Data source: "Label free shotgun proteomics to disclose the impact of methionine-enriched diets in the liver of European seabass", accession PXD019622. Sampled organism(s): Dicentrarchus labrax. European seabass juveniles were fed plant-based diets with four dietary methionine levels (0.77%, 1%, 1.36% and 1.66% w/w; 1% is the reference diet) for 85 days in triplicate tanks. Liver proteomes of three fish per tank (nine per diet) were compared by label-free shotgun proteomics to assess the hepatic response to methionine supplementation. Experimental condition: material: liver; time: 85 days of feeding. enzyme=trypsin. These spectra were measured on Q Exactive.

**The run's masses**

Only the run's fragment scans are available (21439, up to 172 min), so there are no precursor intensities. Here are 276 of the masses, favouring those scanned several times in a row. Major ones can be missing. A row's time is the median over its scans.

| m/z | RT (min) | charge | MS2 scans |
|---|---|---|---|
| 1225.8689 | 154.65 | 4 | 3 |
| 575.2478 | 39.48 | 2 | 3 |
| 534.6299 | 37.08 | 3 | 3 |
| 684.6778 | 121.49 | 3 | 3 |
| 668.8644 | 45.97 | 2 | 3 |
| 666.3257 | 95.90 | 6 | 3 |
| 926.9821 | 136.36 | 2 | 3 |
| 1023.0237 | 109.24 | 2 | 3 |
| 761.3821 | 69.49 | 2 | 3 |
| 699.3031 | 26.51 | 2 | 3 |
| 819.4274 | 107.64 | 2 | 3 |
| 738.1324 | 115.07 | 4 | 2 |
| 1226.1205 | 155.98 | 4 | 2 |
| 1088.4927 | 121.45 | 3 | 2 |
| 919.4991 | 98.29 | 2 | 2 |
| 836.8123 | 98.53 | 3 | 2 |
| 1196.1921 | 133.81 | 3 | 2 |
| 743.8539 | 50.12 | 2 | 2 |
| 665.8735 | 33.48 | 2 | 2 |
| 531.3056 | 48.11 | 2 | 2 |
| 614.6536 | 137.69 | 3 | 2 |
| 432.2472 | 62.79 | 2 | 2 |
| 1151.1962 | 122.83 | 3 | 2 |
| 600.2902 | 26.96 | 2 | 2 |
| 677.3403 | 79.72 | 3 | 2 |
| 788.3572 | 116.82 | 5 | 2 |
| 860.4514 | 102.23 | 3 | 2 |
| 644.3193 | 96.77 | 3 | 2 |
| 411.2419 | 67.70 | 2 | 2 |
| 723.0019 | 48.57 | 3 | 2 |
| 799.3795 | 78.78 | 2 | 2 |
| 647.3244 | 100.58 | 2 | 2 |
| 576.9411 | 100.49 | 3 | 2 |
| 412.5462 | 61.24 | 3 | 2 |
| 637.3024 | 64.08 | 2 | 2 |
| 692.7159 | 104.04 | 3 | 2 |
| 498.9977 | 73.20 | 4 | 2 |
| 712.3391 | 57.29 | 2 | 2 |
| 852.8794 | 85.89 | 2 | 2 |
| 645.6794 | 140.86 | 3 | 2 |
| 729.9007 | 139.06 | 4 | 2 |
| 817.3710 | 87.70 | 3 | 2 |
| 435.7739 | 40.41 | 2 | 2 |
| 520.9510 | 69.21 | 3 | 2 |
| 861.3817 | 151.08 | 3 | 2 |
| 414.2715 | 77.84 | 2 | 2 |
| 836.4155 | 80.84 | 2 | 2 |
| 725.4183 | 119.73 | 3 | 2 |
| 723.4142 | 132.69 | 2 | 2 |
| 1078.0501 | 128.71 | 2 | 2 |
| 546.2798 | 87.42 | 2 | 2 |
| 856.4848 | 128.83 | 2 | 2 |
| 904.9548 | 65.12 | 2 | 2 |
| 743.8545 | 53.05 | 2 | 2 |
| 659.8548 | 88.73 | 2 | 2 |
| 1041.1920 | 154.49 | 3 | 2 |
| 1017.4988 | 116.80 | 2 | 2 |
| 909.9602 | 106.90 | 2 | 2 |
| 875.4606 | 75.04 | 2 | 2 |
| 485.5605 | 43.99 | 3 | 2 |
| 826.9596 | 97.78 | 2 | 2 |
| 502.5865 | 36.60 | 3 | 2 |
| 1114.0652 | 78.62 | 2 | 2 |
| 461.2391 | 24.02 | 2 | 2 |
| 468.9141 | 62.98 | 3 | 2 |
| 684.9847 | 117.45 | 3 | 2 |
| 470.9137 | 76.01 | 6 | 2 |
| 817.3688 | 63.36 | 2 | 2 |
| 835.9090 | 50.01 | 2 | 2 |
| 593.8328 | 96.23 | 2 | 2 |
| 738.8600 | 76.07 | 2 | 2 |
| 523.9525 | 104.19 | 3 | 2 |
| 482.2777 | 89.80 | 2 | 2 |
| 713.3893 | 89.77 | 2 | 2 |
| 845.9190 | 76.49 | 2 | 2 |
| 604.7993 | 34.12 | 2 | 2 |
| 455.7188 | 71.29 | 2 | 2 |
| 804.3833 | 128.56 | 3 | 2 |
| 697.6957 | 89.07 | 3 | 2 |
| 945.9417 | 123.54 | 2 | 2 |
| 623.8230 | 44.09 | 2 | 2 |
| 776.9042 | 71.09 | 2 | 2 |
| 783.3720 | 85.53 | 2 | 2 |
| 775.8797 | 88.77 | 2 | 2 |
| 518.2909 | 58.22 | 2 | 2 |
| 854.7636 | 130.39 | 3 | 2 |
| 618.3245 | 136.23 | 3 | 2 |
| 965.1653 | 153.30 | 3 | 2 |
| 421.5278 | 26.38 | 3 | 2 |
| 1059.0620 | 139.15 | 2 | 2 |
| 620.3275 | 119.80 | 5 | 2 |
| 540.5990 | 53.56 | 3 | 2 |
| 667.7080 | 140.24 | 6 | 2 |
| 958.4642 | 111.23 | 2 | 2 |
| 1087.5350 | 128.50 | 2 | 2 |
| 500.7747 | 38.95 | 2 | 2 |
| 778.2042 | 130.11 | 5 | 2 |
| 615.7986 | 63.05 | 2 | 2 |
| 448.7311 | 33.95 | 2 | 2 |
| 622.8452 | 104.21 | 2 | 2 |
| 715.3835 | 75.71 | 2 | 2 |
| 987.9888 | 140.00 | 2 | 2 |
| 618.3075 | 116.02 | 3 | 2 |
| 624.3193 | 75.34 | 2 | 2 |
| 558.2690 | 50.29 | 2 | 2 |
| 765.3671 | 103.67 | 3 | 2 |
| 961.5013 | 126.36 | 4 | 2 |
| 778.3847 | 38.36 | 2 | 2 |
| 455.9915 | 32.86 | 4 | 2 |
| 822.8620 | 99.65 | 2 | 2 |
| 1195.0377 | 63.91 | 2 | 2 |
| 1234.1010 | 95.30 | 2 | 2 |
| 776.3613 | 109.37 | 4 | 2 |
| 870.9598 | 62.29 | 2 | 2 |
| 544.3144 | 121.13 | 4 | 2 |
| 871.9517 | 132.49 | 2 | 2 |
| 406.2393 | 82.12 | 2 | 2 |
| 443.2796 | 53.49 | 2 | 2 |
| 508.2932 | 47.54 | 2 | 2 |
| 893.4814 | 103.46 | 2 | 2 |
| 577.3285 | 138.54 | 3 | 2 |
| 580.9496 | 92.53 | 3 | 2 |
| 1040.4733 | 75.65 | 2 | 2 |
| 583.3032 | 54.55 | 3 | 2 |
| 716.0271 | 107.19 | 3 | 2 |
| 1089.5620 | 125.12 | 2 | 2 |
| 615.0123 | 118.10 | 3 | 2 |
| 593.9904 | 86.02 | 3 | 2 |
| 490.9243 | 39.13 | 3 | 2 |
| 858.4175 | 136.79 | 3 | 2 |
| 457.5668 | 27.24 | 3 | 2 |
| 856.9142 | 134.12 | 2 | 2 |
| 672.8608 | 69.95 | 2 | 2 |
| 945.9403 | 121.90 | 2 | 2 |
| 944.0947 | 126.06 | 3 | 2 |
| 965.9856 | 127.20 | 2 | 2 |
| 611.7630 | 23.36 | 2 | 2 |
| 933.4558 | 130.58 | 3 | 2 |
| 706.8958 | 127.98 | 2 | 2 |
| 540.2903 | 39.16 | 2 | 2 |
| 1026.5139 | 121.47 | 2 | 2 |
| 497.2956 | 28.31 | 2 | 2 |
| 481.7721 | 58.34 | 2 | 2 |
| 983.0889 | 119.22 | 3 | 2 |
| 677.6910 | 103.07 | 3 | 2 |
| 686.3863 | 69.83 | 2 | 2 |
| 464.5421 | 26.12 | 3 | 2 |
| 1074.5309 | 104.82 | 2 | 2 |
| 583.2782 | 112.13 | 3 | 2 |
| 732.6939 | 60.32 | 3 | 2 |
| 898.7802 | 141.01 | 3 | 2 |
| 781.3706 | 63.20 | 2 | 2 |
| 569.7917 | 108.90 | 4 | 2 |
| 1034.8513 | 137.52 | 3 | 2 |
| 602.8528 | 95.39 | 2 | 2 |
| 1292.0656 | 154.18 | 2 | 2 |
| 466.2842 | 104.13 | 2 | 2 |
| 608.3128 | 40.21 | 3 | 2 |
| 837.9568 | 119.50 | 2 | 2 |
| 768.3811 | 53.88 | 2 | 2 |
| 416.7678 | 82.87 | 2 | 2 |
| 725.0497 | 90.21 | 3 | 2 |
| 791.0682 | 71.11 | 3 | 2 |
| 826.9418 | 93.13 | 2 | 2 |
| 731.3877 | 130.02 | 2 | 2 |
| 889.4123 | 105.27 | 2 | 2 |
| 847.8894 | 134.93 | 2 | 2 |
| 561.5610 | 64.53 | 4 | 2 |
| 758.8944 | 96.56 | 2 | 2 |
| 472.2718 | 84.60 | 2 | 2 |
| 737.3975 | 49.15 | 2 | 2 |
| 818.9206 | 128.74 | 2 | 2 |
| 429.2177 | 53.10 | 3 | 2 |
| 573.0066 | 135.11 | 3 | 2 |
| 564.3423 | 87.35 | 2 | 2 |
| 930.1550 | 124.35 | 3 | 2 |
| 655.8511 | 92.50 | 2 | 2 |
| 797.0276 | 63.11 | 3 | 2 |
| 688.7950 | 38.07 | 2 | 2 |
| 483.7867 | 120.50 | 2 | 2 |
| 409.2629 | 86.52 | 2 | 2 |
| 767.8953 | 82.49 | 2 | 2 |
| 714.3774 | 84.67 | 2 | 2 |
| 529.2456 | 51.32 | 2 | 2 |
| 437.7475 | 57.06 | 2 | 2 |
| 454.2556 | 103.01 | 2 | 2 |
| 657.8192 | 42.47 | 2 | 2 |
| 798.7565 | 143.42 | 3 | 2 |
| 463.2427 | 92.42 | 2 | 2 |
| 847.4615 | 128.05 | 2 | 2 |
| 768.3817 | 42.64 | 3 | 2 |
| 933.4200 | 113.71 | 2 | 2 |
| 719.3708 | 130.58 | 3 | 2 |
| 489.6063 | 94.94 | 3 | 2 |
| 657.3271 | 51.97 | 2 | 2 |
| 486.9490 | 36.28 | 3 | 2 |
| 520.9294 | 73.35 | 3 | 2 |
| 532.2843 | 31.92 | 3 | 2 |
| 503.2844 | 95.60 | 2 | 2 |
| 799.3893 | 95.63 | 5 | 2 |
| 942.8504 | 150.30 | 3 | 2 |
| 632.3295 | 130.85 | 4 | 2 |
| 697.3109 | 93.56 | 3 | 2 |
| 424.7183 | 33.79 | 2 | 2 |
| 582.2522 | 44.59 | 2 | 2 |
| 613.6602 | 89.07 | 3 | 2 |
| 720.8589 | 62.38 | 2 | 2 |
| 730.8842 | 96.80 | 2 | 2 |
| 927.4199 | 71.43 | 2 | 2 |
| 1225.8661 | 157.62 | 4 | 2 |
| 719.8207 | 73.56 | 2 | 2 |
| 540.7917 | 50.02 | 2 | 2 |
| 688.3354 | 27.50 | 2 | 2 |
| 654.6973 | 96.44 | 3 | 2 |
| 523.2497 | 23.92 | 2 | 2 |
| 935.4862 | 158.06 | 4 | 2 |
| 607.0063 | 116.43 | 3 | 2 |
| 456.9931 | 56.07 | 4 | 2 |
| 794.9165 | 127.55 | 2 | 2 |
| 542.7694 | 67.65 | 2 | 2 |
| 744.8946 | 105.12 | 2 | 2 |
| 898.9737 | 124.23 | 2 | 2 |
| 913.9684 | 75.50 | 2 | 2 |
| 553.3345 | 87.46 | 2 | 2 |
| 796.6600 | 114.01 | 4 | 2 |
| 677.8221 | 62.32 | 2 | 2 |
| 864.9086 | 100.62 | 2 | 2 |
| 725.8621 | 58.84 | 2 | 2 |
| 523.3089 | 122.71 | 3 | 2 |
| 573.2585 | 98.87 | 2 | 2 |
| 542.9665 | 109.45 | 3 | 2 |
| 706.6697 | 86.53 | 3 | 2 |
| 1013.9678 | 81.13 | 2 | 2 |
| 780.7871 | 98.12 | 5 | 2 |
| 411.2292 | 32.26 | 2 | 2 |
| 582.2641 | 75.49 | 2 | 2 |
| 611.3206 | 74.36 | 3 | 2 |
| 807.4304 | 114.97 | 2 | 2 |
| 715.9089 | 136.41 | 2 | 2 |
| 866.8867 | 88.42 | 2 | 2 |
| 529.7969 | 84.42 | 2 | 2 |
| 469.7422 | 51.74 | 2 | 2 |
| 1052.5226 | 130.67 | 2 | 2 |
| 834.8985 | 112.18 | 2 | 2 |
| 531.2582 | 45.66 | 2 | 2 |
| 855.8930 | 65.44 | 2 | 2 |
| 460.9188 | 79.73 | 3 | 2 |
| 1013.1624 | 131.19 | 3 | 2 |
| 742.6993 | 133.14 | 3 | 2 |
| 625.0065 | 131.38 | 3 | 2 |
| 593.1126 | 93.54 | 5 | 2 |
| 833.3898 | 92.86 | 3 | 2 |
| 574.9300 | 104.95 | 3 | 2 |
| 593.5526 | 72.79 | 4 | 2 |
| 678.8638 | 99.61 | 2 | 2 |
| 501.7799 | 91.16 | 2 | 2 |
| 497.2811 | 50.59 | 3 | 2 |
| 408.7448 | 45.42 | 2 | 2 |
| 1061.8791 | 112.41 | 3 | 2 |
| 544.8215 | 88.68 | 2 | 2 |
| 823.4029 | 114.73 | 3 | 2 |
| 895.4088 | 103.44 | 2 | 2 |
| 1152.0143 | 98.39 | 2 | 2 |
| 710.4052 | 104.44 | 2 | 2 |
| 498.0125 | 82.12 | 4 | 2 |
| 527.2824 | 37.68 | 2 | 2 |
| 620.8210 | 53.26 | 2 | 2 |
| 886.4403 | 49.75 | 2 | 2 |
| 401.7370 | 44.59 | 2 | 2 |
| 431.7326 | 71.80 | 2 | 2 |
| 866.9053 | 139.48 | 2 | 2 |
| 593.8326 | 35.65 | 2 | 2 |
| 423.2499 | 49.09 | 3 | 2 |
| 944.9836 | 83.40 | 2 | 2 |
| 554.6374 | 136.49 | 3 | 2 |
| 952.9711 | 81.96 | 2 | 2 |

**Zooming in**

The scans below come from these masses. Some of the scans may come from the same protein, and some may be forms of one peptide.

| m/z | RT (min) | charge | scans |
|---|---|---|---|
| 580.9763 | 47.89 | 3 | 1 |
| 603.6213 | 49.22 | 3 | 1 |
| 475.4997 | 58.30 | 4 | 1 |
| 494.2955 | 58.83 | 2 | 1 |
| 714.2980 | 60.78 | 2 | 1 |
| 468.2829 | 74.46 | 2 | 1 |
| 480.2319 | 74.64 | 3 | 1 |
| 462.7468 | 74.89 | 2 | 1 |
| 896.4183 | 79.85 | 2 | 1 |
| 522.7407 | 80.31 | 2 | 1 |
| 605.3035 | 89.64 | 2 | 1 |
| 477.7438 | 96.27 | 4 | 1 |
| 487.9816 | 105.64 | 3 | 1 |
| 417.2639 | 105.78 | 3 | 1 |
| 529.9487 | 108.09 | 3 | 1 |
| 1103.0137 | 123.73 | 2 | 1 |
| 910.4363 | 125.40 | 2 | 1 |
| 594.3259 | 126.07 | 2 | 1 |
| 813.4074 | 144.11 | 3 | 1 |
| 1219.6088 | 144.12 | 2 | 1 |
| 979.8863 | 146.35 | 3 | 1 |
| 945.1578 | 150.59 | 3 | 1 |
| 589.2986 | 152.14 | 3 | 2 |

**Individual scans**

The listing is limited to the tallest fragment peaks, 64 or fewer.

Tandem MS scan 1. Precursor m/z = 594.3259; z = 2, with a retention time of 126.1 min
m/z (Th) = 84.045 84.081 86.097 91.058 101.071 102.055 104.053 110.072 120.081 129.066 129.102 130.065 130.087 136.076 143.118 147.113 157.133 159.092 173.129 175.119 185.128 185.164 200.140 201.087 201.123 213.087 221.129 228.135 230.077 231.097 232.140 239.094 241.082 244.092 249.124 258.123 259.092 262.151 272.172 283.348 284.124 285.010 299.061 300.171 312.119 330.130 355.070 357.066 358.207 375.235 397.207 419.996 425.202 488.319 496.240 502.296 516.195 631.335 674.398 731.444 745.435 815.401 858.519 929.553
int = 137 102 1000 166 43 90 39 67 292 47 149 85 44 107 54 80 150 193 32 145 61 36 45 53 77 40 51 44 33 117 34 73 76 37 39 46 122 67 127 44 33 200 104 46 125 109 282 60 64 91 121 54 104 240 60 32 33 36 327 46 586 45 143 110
Assigned peaks:
84.045	immonium E-H2O
86.097	immonium L/I
102.055	a1+
157.133	internal-AI-CO
159.092	immonium W
173.129	internal-LS-CO
175.119	y1+
185.128	internal-AI
201.087	internal-EA
201.123	internal-LS
231.097	a2+
241.082	b2-H2O+
258.123	internal-AW
259.092	b2+
262.151	y2+
300.171	internal-WL
312.119	b3-H2O+
330.130	b3+
358.207	y3-NH3+
375.235	y3+
425.202	b4-H2O+
488.319	y4+
496.240	b5-H2O+
674.398	y5+
745.435	y6+
858.519	y7+
929.553	y8+
Suggested sequence: EEAIAWLLSR
Certainty: 0.99

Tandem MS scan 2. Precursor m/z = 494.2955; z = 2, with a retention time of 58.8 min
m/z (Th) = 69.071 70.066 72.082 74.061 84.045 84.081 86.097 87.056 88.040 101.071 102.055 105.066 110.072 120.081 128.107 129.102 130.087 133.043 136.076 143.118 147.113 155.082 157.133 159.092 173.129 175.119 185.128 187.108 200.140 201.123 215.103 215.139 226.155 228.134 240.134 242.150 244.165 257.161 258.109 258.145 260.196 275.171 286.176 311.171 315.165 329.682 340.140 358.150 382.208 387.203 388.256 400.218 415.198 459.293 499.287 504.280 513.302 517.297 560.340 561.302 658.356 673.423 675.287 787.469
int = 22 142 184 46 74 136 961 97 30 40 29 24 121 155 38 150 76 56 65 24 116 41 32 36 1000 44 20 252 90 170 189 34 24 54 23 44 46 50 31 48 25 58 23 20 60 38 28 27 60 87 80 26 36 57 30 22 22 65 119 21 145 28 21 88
Assigned peaks:
74.061	immonium T
84.045	immonium Q-NH3
84.081	immonium K-NH3
86.097	immonium L/I
87.056	immonium N
101.071	immonium Q
129.102	y1-H2O+
130.087	y1-NH3+
147.113	y1+
157.133	internal-AL-CO
173.129	a2+
185.128	internal-AL
200.140	internal-IN-CO
201.123	b2+
215.139	internal-LT
228.134	internal-IN
242.150	internal-LQ
257.161	y2-H2O+
258.145	y2-NH3+
275.171	y2+
286.176	internal-LTA
315.165	b3+
388.256	y3+
400.218	internal-NLTA
459.293	y4+
560.340	y5+
673.423	y6+
787.469	y7+
Suggested sequence: SINLTALQK
Certainty: 0.99

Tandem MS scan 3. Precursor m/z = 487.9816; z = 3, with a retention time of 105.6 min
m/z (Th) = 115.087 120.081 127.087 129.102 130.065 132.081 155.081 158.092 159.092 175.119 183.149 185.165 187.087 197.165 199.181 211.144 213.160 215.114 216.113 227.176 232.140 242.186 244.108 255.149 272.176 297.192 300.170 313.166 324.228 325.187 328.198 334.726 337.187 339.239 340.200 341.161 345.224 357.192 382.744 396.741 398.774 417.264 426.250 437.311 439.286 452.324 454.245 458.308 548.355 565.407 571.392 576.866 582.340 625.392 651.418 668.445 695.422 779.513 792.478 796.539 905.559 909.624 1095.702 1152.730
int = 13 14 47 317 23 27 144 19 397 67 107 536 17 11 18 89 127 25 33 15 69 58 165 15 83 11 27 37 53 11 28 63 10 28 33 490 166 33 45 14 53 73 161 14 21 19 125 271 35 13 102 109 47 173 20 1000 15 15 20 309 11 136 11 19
Assigned peaks:
127.087	internal-PG-CO
155.081	internal-PG
158.092	y1-NH3+
159.092	immonium W
175.119	y1+
183.149	internal-PI-CO
185.165	a2+
199.181	internal-II-CO
211.144	internal-PI
213.160	b2+
215.114	y2-NH3+
216.113	internal-GW-CO
227.176	internal-II
232.140	y2+
242.186	internal-IK
244.108	internal-GW
272.176	internal-WI-CO
300.170	internal-WI
324.228	internal-PII
328.198	y3-NH3+
334.726	y6++
339.239	internal-IKP
341.161	internal-PGW
345.224	y3+
357.192	internal-GWI
398.774	y7++
417.264	y11+++
437.311	internal-PIII
452.324	internal-IKPI
454.245	internal-PGWI
458.308	y4+
548.355	y9++
571.392	y5+
576.866	y10++
582.340	internal-PGWIK
625.392	y11++
651.418	y6-NH3+
668.445	y6+
779.513	y7-NH3+
796.539	y7+
909.624	y8+
1095.702	y9+
1152.730	y10+
Suggested sequence: LVPGWIKPIIIGR
Certainty: 0.99

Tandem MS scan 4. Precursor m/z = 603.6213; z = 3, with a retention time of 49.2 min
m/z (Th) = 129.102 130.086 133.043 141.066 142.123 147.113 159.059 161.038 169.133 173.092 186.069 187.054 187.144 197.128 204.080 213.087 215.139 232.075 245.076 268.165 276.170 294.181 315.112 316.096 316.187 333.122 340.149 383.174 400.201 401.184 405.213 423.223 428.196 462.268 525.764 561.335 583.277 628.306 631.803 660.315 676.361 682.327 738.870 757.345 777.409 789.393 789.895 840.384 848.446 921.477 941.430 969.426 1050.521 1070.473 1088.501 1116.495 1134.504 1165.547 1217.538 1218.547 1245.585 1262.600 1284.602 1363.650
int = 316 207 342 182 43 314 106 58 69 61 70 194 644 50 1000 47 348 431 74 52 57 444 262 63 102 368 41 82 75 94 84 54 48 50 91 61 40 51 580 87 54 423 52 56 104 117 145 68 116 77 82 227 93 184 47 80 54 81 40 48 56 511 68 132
Assigned peaks:
129.102	y1-H2O+
130.086	y1-NH3+
133.043	a1+
147.113	y1+
173.092	internal-AT
187.144	internal-TI-CO
197.128	internal-TI-H2O
204.080	a2+
213.087	internal-PD
215.139	internal-TI
232.075	b2+
276.170	y2-H2O+
294.181	y2+
315.112	b3-H2O+
316.187	internal-TIT
333.122	b3+
405.213	y3-H2O+
423.223	y3+
428.196	b4-H2O+
525.764	y8++
583.277	y9++
631.803	y10++
682.327	y11++
738.870	y12++
789.393	y13++
789.895	y13++ 13C
921.477	y7+
1050.521	y8+
1165.547	y9+
1262.600	y10+
1363.650	y11+
Suggested sequence: C(cam)ATITPDENRVEEFK
Certainty: 0.99
Probable second peptide in the scan: EDIATDVTVSR (2+), giving b2+ 245.076, y4+ 462.268, y5+ 561.335, y6+ 676.361, y7+ 777.409, y8+ 848.446

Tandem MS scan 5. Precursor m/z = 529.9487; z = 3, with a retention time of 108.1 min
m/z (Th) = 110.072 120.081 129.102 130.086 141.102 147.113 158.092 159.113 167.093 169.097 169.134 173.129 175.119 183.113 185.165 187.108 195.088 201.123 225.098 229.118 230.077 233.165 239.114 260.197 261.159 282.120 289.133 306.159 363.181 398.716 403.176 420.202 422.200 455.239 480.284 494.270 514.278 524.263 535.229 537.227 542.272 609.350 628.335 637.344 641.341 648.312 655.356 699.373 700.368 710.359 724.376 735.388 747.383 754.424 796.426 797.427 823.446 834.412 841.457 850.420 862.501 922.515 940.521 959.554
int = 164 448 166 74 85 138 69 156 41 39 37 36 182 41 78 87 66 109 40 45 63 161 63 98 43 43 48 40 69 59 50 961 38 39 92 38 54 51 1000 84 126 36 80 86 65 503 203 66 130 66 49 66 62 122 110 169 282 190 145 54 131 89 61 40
Assigned peaks:
110.072	immonium H
120.081	immonium F
158.092	y1-NH3+
159.113	internal-VS-CO
167.093	internal-GH-CO
169.097	internal-VS-H2O
173.129	internal-SL-CO
175.119	y1+
183.113	internal-SL-H2O
187.108	internal-VS
195.088	internal-GH
201.123	internal-SL
225.098	internal-HS
229.118	internal-LD
230.077	internal-DGG
233.165	a2+
261.159	b2+
282.120	internal-GHS
289.133	y2-NH3+
306.159	y2+
363.181	y3+
403.176	y4-NH3+
420.202	y4+
455.239	b4+
514.278	a5+
535.229	y5+
542.272	b5+
637.344	b6-H2O+
648.312	y6+
655.356	b6+
747.383	y7+
754.424	b7+
823.446	b8-H2O+
834.412	y8+
841.457	b8+
922.515	b9-H2O+
940.521	b9+
Suggested sequence: LFGHSLVSVLDGGMR
Certainty: 0.99

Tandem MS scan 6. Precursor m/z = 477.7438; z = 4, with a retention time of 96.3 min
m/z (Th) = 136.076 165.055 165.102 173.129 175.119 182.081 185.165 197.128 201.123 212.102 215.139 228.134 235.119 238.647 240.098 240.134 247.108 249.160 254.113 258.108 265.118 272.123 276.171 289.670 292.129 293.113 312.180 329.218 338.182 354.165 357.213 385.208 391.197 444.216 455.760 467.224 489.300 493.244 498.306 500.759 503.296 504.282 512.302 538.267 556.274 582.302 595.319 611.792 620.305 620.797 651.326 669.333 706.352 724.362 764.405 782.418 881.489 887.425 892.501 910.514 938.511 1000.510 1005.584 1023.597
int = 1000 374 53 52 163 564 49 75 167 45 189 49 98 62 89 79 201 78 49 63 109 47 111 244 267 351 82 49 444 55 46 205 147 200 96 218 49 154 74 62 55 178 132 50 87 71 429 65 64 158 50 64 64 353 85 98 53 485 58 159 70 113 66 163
Assigned peaks:
136.076	immonium Y
175.119	y1+
240.098	internal-QE-H2O
258.108	internal-QE
265.118	internal-YE-CO
276.171	b2+
293.113	internal-YE
338.182	y2+
357.213	internal-KDI
391.197	b3+
444.216	y6++
467.224	y3+
500.759	y7++
504.282	b4+
556.274	y8-H2O++
595.319	y4+
620.305	y9-H2O++
620.797	y9-NH3++
706.352	y5-H2O+
724.362	y5+
887.425	y6+
1000.510	y7+
Suggested sequence: FKDIFQEIYEKEYR
Certainty: 0.99

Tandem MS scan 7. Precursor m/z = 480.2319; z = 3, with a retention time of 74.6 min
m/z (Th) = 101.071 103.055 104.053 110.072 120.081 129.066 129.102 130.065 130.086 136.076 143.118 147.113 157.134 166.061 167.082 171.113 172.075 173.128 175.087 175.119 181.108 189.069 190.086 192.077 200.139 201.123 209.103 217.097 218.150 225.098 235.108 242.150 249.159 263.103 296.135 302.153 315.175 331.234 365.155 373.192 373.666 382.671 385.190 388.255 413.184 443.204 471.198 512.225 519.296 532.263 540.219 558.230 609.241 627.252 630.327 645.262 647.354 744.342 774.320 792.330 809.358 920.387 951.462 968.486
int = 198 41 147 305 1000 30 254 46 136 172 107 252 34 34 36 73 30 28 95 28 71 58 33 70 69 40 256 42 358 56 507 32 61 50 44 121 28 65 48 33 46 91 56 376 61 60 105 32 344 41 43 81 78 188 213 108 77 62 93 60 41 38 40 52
Assigned peaks:
101.071	immonium Q
104.053	immonium M
110.072	immonium H
120.081	immonium F
129.102	y1-H2O+
130.086	y1-NH3+
143.118	internal-GL-CO
147.113	y1+
171.113	internal-GL
181.108	internal-AH-CO
189.069	internal-MG
200.139	y2-H2O+
201.123	y2-NH3+
209.103	internal-AH
218.150	y2+
225.098	internal-HS
235.108	a2+
242.150	internal-GLA
263.103	b2+
296.135	internal-AHS
302.153	internal-MGL
331.234	y3+
373.192	internal-MGLA
388.255	y4+
443.204	a4+
471.198	b4+
519.296	y5+
540.219	b5-H2O+
558.230	b5+
627.252	b6-H2O+
630.327	y6-NH3+
645.262	b6+
647.354	y6+
774.320	b7-H2O+
792.330	b7+
920.387	b8+
951.462	y9-NH3+
968.486	y9+
Suggested sequence: DFAHSSFQMGLAK
Certainty: 0.99

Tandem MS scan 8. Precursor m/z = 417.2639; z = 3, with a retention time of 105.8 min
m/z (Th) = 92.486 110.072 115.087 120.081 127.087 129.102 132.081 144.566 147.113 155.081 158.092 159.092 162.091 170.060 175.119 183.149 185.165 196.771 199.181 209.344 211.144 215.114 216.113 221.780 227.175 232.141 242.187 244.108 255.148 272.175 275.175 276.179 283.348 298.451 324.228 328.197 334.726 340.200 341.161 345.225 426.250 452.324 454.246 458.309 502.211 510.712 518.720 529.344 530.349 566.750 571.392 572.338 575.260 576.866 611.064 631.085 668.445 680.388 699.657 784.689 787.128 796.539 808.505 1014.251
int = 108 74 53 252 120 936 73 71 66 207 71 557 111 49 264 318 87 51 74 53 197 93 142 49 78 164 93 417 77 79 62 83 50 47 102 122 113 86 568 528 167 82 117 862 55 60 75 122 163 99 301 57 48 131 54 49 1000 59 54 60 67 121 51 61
Relative to scan 3, this peptide measures about 212.15 Da lighter. The peaks in common include that scan's y2+, y3+, y4+, y5+, y6+, y6++, y7+ and y10++.
Assigned peaks:
127.087	a2+
155.081	b2+
158.092	y1-NH3+
159.092	immonium W
175.119	y1+
183.149	internal-PI-CO
199.181	internal-II-CO
211.144	internal-PI
215.114	y2-NH3+
216.113	internal-GW-CO
227.175	internal-II
232.141	y2+
242.187	internal-IK
244.108	internal-GW
324.228	internal-PII
328.197	y3-NH3+
334.726	y6++
340.200	b6++
341.161	b3+
345.225	y3+
426.250	a4+
452.324	internal-IKPI
454.246	b4+
458.309	y4+
571.392	y5+
576.866	y10++
668.445	y6+
796.539	y7+
Suggested sequence: PGWIKPIIIGR
Certainty: 0.99

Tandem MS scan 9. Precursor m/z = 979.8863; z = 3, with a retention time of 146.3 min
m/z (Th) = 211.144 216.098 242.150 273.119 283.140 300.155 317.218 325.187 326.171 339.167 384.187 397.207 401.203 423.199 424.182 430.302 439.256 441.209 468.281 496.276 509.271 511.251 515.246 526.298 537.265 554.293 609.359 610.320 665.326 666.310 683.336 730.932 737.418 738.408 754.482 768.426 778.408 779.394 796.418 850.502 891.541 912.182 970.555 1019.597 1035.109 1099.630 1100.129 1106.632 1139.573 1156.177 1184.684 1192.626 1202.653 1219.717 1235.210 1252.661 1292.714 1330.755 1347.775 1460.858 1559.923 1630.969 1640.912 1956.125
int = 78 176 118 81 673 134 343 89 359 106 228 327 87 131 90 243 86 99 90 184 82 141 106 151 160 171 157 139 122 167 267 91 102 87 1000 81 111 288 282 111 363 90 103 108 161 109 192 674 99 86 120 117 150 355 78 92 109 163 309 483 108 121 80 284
Assigned peaks:
211.144	internal-LP
216.098	internal-NT
242.150	internal-LQ
273.119	internal-NTG
283.140	internal-PAN
300.155	internal-GLE
317.218	y3+
325.187	internal-PNI
326.171	internal-PLD
384.187	internal-PANT
397.207	internal-PLDA
401.203	internal-TGLE
430.302	y4+
439.256	internal-LPLD
441.209	internal-PANTG
496.276	internal-PLDAV
554.293	internal-PANTGL
609.359	internal-PLDAVL
730.932	y13++
754.482	y7+
891.541	y8+
1019.597	y9+
1035.109	y19++
1099.630	y20++
1100.129	y20++ 13C
1106.632	y10+
1156.177	y21++
1184.684	y22++
1219.717	y11+
1235.210	y23++
1330.755	y12-NH3+
1347.775	y12+
1460.858	y13+
1559.923	y14+
1630.969	y15+
1956.125	y18+
Suggested sequence: SVPANTGLELPLDAVLQLSQHPNILGLK
Certainty: 0.99

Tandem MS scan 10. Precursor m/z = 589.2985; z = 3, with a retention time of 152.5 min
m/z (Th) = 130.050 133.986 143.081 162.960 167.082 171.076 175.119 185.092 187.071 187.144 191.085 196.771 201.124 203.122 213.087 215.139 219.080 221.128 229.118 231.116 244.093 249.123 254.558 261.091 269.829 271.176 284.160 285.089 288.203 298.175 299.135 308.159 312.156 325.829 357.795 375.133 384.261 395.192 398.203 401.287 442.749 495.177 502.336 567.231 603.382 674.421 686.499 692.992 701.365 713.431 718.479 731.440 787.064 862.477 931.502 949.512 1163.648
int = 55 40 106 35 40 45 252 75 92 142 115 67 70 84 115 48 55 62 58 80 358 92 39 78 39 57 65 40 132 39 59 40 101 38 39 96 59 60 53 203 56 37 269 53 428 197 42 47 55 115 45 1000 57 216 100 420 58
Assigned peaks: none made
Suggested sequence: unknown

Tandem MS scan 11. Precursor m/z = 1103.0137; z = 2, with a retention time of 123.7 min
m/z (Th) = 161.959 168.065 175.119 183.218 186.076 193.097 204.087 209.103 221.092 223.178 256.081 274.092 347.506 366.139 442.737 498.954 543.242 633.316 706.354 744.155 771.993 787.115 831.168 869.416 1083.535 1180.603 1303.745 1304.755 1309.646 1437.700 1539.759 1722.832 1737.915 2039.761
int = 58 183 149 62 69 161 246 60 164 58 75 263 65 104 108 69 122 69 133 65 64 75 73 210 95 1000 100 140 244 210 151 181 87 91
Assigned peaks:
175.119	y1+
193.097	a2+
221.092	b2+
543.242	internal-PSTQE
706.354	y6+
869.416	y7+
1180.603	y10+
1309.646	y11+
1437.700	y12+
1722.832	y15+
Suggested sequence: GYFDPSTQEPLTYSELMAR
Certainty: 0.99

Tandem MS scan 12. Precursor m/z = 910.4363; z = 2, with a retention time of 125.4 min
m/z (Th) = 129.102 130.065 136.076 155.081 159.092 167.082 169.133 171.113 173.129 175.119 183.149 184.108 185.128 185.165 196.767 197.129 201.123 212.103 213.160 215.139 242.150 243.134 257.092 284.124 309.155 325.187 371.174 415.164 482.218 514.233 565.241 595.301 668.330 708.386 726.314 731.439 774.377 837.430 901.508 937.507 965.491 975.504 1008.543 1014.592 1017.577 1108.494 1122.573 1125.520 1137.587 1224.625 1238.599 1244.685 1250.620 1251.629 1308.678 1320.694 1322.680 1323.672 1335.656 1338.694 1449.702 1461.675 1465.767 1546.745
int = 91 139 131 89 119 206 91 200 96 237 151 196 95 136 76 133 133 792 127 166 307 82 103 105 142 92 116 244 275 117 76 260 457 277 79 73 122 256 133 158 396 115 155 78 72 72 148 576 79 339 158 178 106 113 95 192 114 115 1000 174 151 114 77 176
Assigned peaks:
159.092	immonium W
175.119	y1+
309.155	internal-PNP
325.187	internal-NPL
371.174	b3+
482.218	y3+
565.241	b5-NH3+
595.301	y4+
668.330	y10++
708.386	y5+
837.430	y6+
965.491	y7+
1108.494	y8-NH3+
1125.520	y8+
1238.599	y9+
1335.656	y10+
1449.702	y11+
1546.745	y12+
Suggested sequence: WSPNPLC(cam)QEIIC(cam)FR
Certainty: 0.99

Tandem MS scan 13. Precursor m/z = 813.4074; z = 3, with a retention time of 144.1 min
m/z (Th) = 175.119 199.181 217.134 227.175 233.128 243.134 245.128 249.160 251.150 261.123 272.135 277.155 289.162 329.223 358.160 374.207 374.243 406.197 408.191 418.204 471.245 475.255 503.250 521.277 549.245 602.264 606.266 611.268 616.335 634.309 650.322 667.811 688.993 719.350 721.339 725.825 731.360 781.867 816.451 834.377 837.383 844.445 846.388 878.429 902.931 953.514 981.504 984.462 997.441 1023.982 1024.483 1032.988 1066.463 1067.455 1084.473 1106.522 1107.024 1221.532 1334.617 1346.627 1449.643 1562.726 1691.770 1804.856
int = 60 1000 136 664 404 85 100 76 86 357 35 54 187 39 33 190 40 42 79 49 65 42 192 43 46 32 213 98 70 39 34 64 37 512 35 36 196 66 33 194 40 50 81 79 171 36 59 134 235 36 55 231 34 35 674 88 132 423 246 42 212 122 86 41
Assigned peaks:
175.119	y1+
199.181	a2+
217.134	internal-FP-CO
227.175	b2+
233.128	internal-PY-CO
243.134	internal-LE
245.128	internal-FP
249.160	internal-YL-CO
251.150	internal-LH
261.123	internal-PY
272.135	y2-NH3+
277.155	internal-YL
289.162	y2+
358.160	internal-ELD
374.207	internal-PYL
374.243	b3+
406.197	internal-YLE
408.191	internal-FPY
418.204	y3+
471.245	internal-LELD
503.250	internal-PYLE
521.277	internal-IFPY
549.245	y4+
602.264	y10-H2O++
606.266	y5+
611.268	y10++
616.335	internal-PYLEL
667.811	y11++
688.993	y17+++
719.350	y6+
731.360	internal-PYLELD
781.867	y13++
834.377	y7+
837.383	y14-H2O++
846.388	y14++
902.931	y15++
984.462	y16++
997.441	y8+
1023.982	y17-H2O++
1024.483	y17-NH3++
1032.988	y17++
1066.463	y9-H2O+
1067.455	y9-NH3+
1084.473	y9+
1106.522	y18++
1107.024	y18++ 13C
1221.532	y10+
1334.617	y11+
1449.643	y12+
1562.726	y13+
1691.770	y14+
1804.856	y15+
Suggested sequence: LIFPYLELDLHSYDLGMENR
Certainty: 0.99

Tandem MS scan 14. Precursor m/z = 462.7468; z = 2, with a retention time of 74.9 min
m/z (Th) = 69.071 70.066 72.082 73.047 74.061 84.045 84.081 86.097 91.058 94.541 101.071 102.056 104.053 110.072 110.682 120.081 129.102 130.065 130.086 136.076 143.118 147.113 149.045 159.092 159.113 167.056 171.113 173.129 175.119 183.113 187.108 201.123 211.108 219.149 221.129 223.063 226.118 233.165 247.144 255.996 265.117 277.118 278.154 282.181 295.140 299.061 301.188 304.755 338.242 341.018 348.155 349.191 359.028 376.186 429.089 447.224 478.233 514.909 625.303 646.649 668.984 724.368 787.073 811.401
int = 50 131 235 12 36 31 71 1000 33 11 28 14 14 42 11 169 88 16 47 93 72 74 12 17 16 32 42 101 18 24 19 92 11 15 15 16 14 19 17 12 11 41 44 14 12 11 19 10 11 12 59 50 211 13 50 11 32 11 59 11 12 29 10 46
Assigned peaks:
72.082	immonium V
84.045	immonium E-H2O
84.081	immonium K-NH3
86.097	immonium L/I
102.056	immonium E
104.053	immonium M
120.081	immonium F
129.102	y1-H2O+
130.086	y1-NH3+
147.113	y1+
159.113	internal-SV-CO
173.129	a2+
183.113	b2-H2O+
187.108	internal-SV
201.123	b2+
219.149	internal-VF-CO
247.144	internal-VF
277.118	internal-FE
278.154	y2+
282.181	b3-H2O+
348.155	internal-FEA
349.191	y3+
376.186	internal-VFE
447.224	internal-VFEA
478.233	y4+
625.303	y5+
724.368	y6+
811.401	y7+
Suggested sequence: ISVFEAMK
Certainty: 0.80
Also possible: LSVFEAMK - 0.20
Mass alone cannot separate the I and L versions.

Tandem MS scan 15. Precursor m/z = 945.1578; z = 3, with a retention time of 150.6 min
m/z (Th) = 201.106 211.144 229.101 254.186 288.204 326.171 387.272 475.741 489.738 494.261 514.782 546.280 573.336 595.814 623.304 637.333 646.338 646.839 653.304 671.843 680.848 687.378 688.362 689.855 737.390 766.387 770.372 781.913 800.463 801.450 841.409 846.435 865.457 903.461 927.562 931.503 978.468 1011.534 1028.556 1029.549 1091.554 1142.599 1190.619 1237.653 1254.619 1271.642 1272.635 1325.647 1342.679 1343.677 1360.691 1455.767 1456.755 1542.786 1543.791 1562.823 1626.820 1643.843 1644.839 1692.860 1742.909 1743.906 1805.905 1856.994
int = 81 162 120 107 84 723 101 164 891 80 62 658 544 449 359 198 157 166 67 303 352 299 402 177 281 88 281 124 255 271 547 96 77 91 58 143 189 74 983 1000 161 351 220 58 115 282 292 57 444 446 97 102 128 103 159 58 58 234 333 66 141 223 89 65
Assigned peaks: none made
Suggested sequence: none found

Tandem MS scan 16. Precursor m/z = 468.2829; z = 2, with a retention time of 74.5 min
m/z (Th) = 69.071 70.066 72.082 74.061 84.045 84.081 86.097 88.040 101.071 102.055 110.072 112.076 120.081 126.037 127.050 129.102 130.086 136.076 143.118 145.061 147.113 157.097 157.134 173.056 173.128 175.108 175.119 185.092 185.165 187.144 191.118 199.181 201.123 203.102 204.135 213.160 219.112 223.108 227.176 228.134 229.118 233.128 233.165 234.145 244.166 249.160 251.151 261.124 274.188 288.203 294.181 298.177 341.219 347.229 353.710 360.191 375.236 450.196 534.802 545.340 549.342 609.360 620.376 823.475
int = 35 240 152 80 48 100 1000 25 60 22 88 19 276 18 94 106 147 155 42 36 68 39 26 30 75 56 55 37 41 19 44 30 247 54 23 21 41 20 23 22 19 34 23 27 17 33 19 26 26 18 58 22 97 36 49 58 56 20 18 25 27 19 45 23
Assigned peaks:
84.045	immonium Q-NH3
84.081	immonium K-NH3
86.097	immonium L/I
101.071	immonium Q
129.102	y1-H2O+
130.086	y1-NH3+
136.076	immonium Y
147.113	y1+
173.128	a2+
201.123	b2+
450.196	internal-SYAQ
Suggested sequence: LSYAQLLK
Certainty: 0.70
Also possible: none of these - 0.30

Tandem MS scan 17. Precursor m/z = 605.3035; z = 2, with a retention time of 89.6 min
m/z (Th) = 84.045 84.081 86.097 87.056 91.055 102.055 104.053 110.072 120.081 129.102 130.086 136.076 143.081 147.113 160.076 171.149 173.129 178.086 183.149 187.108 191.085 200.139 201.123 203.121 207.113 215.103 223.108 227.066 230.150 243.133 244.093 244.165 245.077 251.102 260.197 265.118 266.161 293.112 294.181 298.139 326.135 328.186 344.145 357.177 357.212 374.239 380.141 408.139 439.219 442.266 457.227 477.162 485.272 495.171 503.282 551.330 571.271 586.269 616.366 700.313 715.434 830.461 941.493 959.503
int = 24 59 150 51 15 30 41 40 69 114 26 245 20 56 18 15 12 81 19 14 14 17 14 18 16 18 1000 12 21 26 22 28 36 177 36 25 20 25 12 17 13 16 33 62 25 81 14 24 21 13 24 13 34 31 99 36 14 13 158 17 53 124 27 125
Assigned peaks:
84.045	immonium E-H2O
84.081	immonium K-NH3
86.097	immonium L/I
87.056	immonium N
102.055	immonium E
129.102	y1-H2O+
130.086	y1-NH3+
136.076	immonium Y
147.113	y1+
187.108	internal-DV-CO
215.103	internal-DV
223.108	a2+
227.066	internal-ED-H2O
243.133	internal-LE
244.093	internal-EN
245.077	internal-ED
251.102	b2+
260.197	y2+
265.118	internal-YE-CO
293.112	internal-YE
326.135	internal-EDV-H2O
328.186	internal-DVL
344.145	internal-EDV
357.177	internal-LEN
357.212	y3-NH3+
374.239	y3+
380.141	b3+
408.139	internal-YED
457.227	internal-EDVL
477.162	b4-H2O+
485.272	y4-H2O+
495.171	b4+
503.282	y4+
616.366	y5+
715.434	y6+
830.461	y7+
941.493	y8-H2O+
959.503	y8+
Suggested sequence: SYEDVLENIK
Certainty: 0.99

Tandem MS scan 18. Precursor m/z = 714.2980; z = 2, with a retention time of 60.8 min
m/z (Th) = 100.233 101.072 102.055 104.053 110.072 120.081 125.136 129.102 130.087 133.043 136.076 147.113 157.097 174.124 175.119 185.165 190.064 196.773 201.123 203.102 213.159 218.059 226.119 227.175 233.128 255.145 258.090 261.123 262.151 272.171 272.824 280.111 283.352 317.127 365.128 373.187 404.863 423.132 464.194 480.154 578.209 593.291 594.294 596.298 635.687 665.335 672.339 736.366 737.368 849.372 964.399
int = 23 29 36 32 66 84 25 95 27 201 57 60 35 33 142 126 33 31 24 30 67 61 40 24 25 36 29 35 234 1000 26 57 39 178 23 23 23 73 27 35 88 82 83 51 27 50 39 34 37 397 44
Assigned peaks:
120.081	immonium F
129.102	a2+
133.043	immonium C(cam)
136.076	immonium Y
157.097	b2+
175.119	y1+
190.064	internal-GC(cam)-CO
218.059	internal-GC(cam)
233.128	internal-PY-CO
255.145	y2-NH3+
261.123	internal-PY
272.171	y2+
317.127	b3+
365.128	internal-GC(cam)F
423.132	internal-C(cam)FD
464.194	b4+
480.154	internal-GC(cam)FD
578.209	internal-PYSDD
849.372	y7+
964.399	y8+
Suggested sequence: VGC(cam)FDPYSDDPR
Certainty: 0.99

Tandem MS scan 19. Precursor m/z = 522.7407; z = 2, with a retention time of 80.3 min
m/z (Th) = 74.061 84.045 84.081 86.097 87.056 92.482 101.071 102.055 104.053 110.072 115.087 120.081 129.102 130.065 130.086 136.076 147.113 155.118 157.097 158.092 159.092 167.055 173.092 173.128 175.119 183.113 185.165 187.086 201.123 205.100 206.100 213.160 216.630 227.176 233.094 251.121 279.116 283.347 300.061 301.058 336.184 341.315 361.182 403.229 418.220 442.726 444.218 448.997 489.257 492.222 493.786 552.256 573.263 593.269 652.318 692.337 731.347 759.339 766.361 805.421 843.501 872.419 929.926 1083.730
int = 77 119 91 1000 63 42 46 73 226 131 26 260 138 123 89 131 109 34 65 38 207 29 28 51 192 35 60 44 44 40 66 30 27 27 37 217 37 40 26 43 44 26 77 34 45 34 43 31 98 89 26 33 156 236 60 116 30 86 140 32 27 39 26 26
Assigned peaks:
87.056	immonium N
104.053	immonium M
120.081	immonium F
136.076	immonium Y
158.092	y1-NH3+
159.092	immonium W
175.119	y1+
251.121	a2+
279.116	b2+
418.220	y3+
489.257	y4+
652.318	y5+
766.361	y6+
Suggested sequence: MFNYAGWR
Certainty: 0.99

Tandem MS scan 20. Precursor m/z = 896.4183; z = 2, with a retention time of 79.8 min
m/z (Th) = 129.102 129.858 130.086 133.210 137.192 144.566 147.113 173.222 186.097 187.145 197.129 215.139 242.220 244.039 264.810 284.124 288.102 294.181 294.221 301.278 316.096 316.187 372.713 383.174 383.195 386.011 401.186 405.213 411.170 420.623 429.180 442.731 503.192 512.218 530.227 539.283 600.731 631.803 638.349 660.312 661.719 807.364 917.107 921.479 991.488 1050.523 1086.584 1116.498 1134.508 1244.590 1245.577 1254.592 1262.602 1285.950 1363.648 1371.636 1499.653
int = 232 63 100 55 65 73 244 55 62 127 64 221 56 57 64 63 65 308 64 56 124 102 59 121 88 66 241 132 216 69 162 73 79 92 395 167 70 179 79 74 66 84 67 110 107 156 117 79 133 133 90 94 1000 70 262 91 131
Against scan 4, the neutral mass is about 17.02 Da lighter. The peaks in common include that scan's y1+, y2+, y7+, y8+, y10+, y10++ and y11+. Moved by the same mass: scan 4's b3+ to 316.096.
Assigned peaks:
129.102	y1-H2O+
130.086	y1-NH3+
147.113	y1+
187.145	internal-TI-CO
197.129	internal-TI-H2O
215.139	internal-TI
288.102	a3+
294.181	y2+
316.096	b3+
316.187	internal-TIT
401.186	a4+
405.213	y3-H2O+
411.170	b4-H2O+
429.180	b4+
512.218	b5-H2O+
530.227	b5+
631.803	y10++
921.479	y7+
1050.523	y8+
1244.590	y10-H2O+
1245.577	y10-NH3+
1262.602	y10+
1363.648	y11+
Suggested sequence: C(pyrocam)ATITPDENRVEEFK
Certainty: 0.70
Also possible: none of these - 0.30

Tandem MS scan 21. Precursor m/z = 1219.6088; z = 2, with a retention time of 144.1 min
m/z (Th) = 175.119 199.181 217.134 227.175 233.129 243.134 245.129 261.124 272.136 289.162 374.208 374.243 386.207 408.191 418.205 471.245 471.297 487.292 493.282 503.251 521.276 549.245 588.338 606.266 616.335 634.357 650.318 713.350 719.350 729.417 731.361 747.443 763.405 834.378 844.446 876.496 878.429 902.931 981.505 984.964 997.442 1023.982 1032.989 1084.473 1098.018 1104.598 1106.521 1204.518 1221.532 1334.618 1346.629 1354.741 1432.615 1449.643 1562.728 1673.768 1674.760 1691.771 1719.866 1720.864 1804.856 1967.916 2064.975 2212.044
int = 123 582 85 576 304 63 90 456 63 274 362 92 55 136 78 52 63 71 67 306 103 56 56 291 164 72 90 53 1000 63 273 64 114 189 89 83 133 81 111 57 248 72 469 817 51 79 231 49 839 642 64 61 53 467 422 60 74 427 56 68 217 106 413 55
The same neutral mass as scan 13, at another charge and at about the same time. Recurring here: scan 13's y11+, y12+, y13+, y14+, y15+, y15++, y17++ and y18++.
Assigned peaks:
175.119	y1+
199.181	a2+
217.134	internal-FP-CO
227.175	b2+
233.129	internal-PY-CO
243.134	internal-LE
245.129	internal-FP
261.124	internal-PY
272.136	y2-NH3+
289.162	y2+
374.208	internal-PYL
374.243	b3+
408.191	internal-FPY
418.205	y3+
471.245	internal-LELD
471.297	b4+
503.251	internal-PYLE
521.276	internal-IFPY
549.245	y4+
606.266	y5+
616.335	internal-PYLEL
634.357	b5+
719.350	y6+
731.361	internal-PYLELD
747.443	b6+
834.378	y7+
902.931	y15++
997.442	y8+
1023.982	y17-H2O++
1032.989	y17++
1084.473	y9+
1098.018	y18-NH3++
1104.598	b9+
1106.521	y18++
1221.532	y10+
1334.618	y11+
1354.741	b11+
1432.615	y12-NH3+
1449.643	y12+
1562.728	y13+
1673.768	y14-H2O+
1674.760	y14-H2O+ 13C
1691.771	y14+
1719.866	b14+
1720.864	b14+ 13C
1804.856	y15+
1967.916	y16+
2064.975	y17+
2212.044	y18+
Suggested sequence: LIFPYLELDLHSYDLGMENR
Certainty: 0.99

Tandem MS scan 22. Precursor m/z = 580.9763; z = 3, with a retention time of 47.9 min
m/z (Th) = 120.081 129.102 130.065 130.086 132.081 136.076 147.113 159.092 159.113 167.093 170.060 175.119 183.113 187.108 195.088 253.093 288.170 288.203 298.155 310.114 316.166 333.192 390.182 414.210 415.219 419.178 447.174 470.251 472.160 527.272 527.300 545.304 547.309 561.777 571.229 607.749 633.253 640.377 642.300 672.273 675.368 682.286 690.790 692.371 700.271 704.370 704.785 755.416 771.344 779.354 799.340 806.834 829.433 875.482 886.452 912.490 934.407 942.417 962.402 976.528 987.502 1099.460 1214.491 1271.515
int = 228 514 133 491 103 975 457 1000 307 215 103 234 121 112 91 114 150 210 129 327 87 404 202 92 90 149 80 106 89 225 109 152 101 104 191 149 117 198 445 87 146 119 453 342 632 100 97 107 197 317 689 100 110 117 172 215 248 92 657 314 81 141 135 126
Assigned peaks: none made
Suggested sequence: unassigned

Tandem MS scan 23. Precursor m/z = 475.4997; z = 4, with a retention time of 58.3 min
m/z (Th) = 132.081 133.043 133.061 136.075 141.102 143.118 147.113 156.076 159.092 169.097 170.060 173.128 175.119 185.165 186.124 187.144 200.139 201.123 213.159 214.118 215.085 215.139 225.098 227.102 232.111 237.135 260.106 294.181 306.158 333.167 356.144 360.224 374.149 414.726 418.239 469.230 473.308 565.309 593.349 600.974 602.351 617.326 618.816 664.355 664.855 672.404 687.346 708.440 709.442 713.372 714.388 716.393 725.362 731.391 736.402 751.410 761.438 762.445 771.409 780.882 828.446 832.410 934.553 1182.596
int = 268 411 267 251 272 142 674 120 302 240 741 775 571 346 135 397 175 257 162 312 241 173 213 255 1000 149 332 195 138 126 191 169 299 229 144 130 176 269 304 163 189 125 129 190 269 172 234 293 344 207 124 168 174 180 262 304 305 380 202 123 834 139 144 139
Assigned peaks:
133.043	immonium C(cam)
147.113	y1+
232.111	a2+
260.106	b2+
356.144	internal-PEE
360.224	y3+
374.149	internal-C(cam)VN
414.726	y7++
469.230	internal-PEEL
473.308	y4+
602.351	y5+
664.355	y11++
664.855	y11++ 13C
731.391	y6+
828.446	y7+
Suggested sequence: VC(cam)VNVHSFKPEELNVK
Certainty: 0.99

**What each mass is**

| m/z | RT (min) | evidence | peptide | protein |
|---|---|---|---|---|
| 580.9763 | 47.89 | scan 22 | no label | - |
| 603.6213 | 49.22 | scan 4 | C(cam)ATITPDENRVEEFK | idh1 |
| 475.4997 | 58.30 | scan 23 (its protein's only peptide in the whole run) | VC(cam)VNVHSFKPEELNVK | hspb8 (rests on one peptide) |
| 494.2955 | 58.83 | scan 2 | SINLTALQK | acylaminoacyl-peptidase (A0A8C4H3D3) |
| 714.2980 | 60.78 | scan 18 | VGC(cam)FDPYSDDPR | llgl2 |
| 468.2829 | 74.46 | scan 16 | LSYAQLLK (uncertain) | plecb, if the peptide is right |
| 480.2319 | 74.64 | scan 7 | DFAHSSFQMGLAK | idh1 |
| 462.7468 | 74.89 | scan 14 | ISVFEAMK (I or L uncertain) | plecb |
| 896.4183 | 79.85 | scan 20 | C(pyrocam)ATITPDENRVEEFK (uncertain) | idh1, if the peptide is right |
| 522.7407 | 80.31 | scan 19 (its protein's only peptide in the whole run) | MFNYAGWR | cers2a (rests on one peptide) |
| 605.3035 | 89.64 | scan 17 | SYEDVLENIK | Sulfurtransferase (A0A8C4DVB8) |
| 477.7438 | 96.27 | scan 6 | FKDIFQEIYEKEYR | idh1 |
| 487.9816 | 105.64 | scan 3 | LVPGWIKPIIIGR | idh1 |
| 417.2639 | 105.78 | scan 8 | PGWIKPIIIGR | idh1 |
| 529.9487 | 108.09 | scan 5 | LFGHSLVSVLDGGMR | Sulfurtransferase (A0A8C4DVB8) |
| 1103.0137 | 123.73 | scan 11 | GYFDPSTQEPLTYSELMAR | plecb |
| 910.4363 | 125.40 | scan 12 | WSPNPLC(cam)QEIIC(cam)FR | Sushi domain-containing protein (A0A8C4NNZ1) |
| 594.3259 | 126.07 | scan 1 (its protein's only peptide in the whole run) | EEAIAWLLSR | ano10a (rests on one peptide) |
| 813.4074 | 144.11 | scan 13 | LIFPYLELDLHSYDLGMENR | idh1 |
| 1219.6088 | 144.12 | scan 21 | LIFPYLELDLHSYDLGMENR | idh1 |
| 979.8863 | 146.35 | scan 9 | SVPANTGLELPLDAVLQLSQHPNILGLK | hoga1 |
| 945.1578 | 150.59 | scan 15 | no label | - |
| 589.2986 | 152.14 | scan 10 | no label | - |

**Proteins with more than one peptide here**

- Scans 3, 4, 6, 7, 8, 13 and 21: 6 peptides of Isocitrate dehydrogenase [NADP] (idh1, A0A8C4IYQ0). These scans cover residues 47-66, 90-104, 137-149, 207-219 and 239-252 of its 431 residues. Scan 20 may belong here too.
- Scans 5 and 17: 2 peptides of Sulfurtransferase (A0A8C4DVB8). These scans cover residues 146-160 and 192-201 of its 324 residues.
- Scans 11 and 14: 2 peptides of Plectin b (plecb, A0A8C4DZ82). These scans cover residues 3918-3925 and 3984-4002 of its 5660 residues. Scan 16 may belong here too.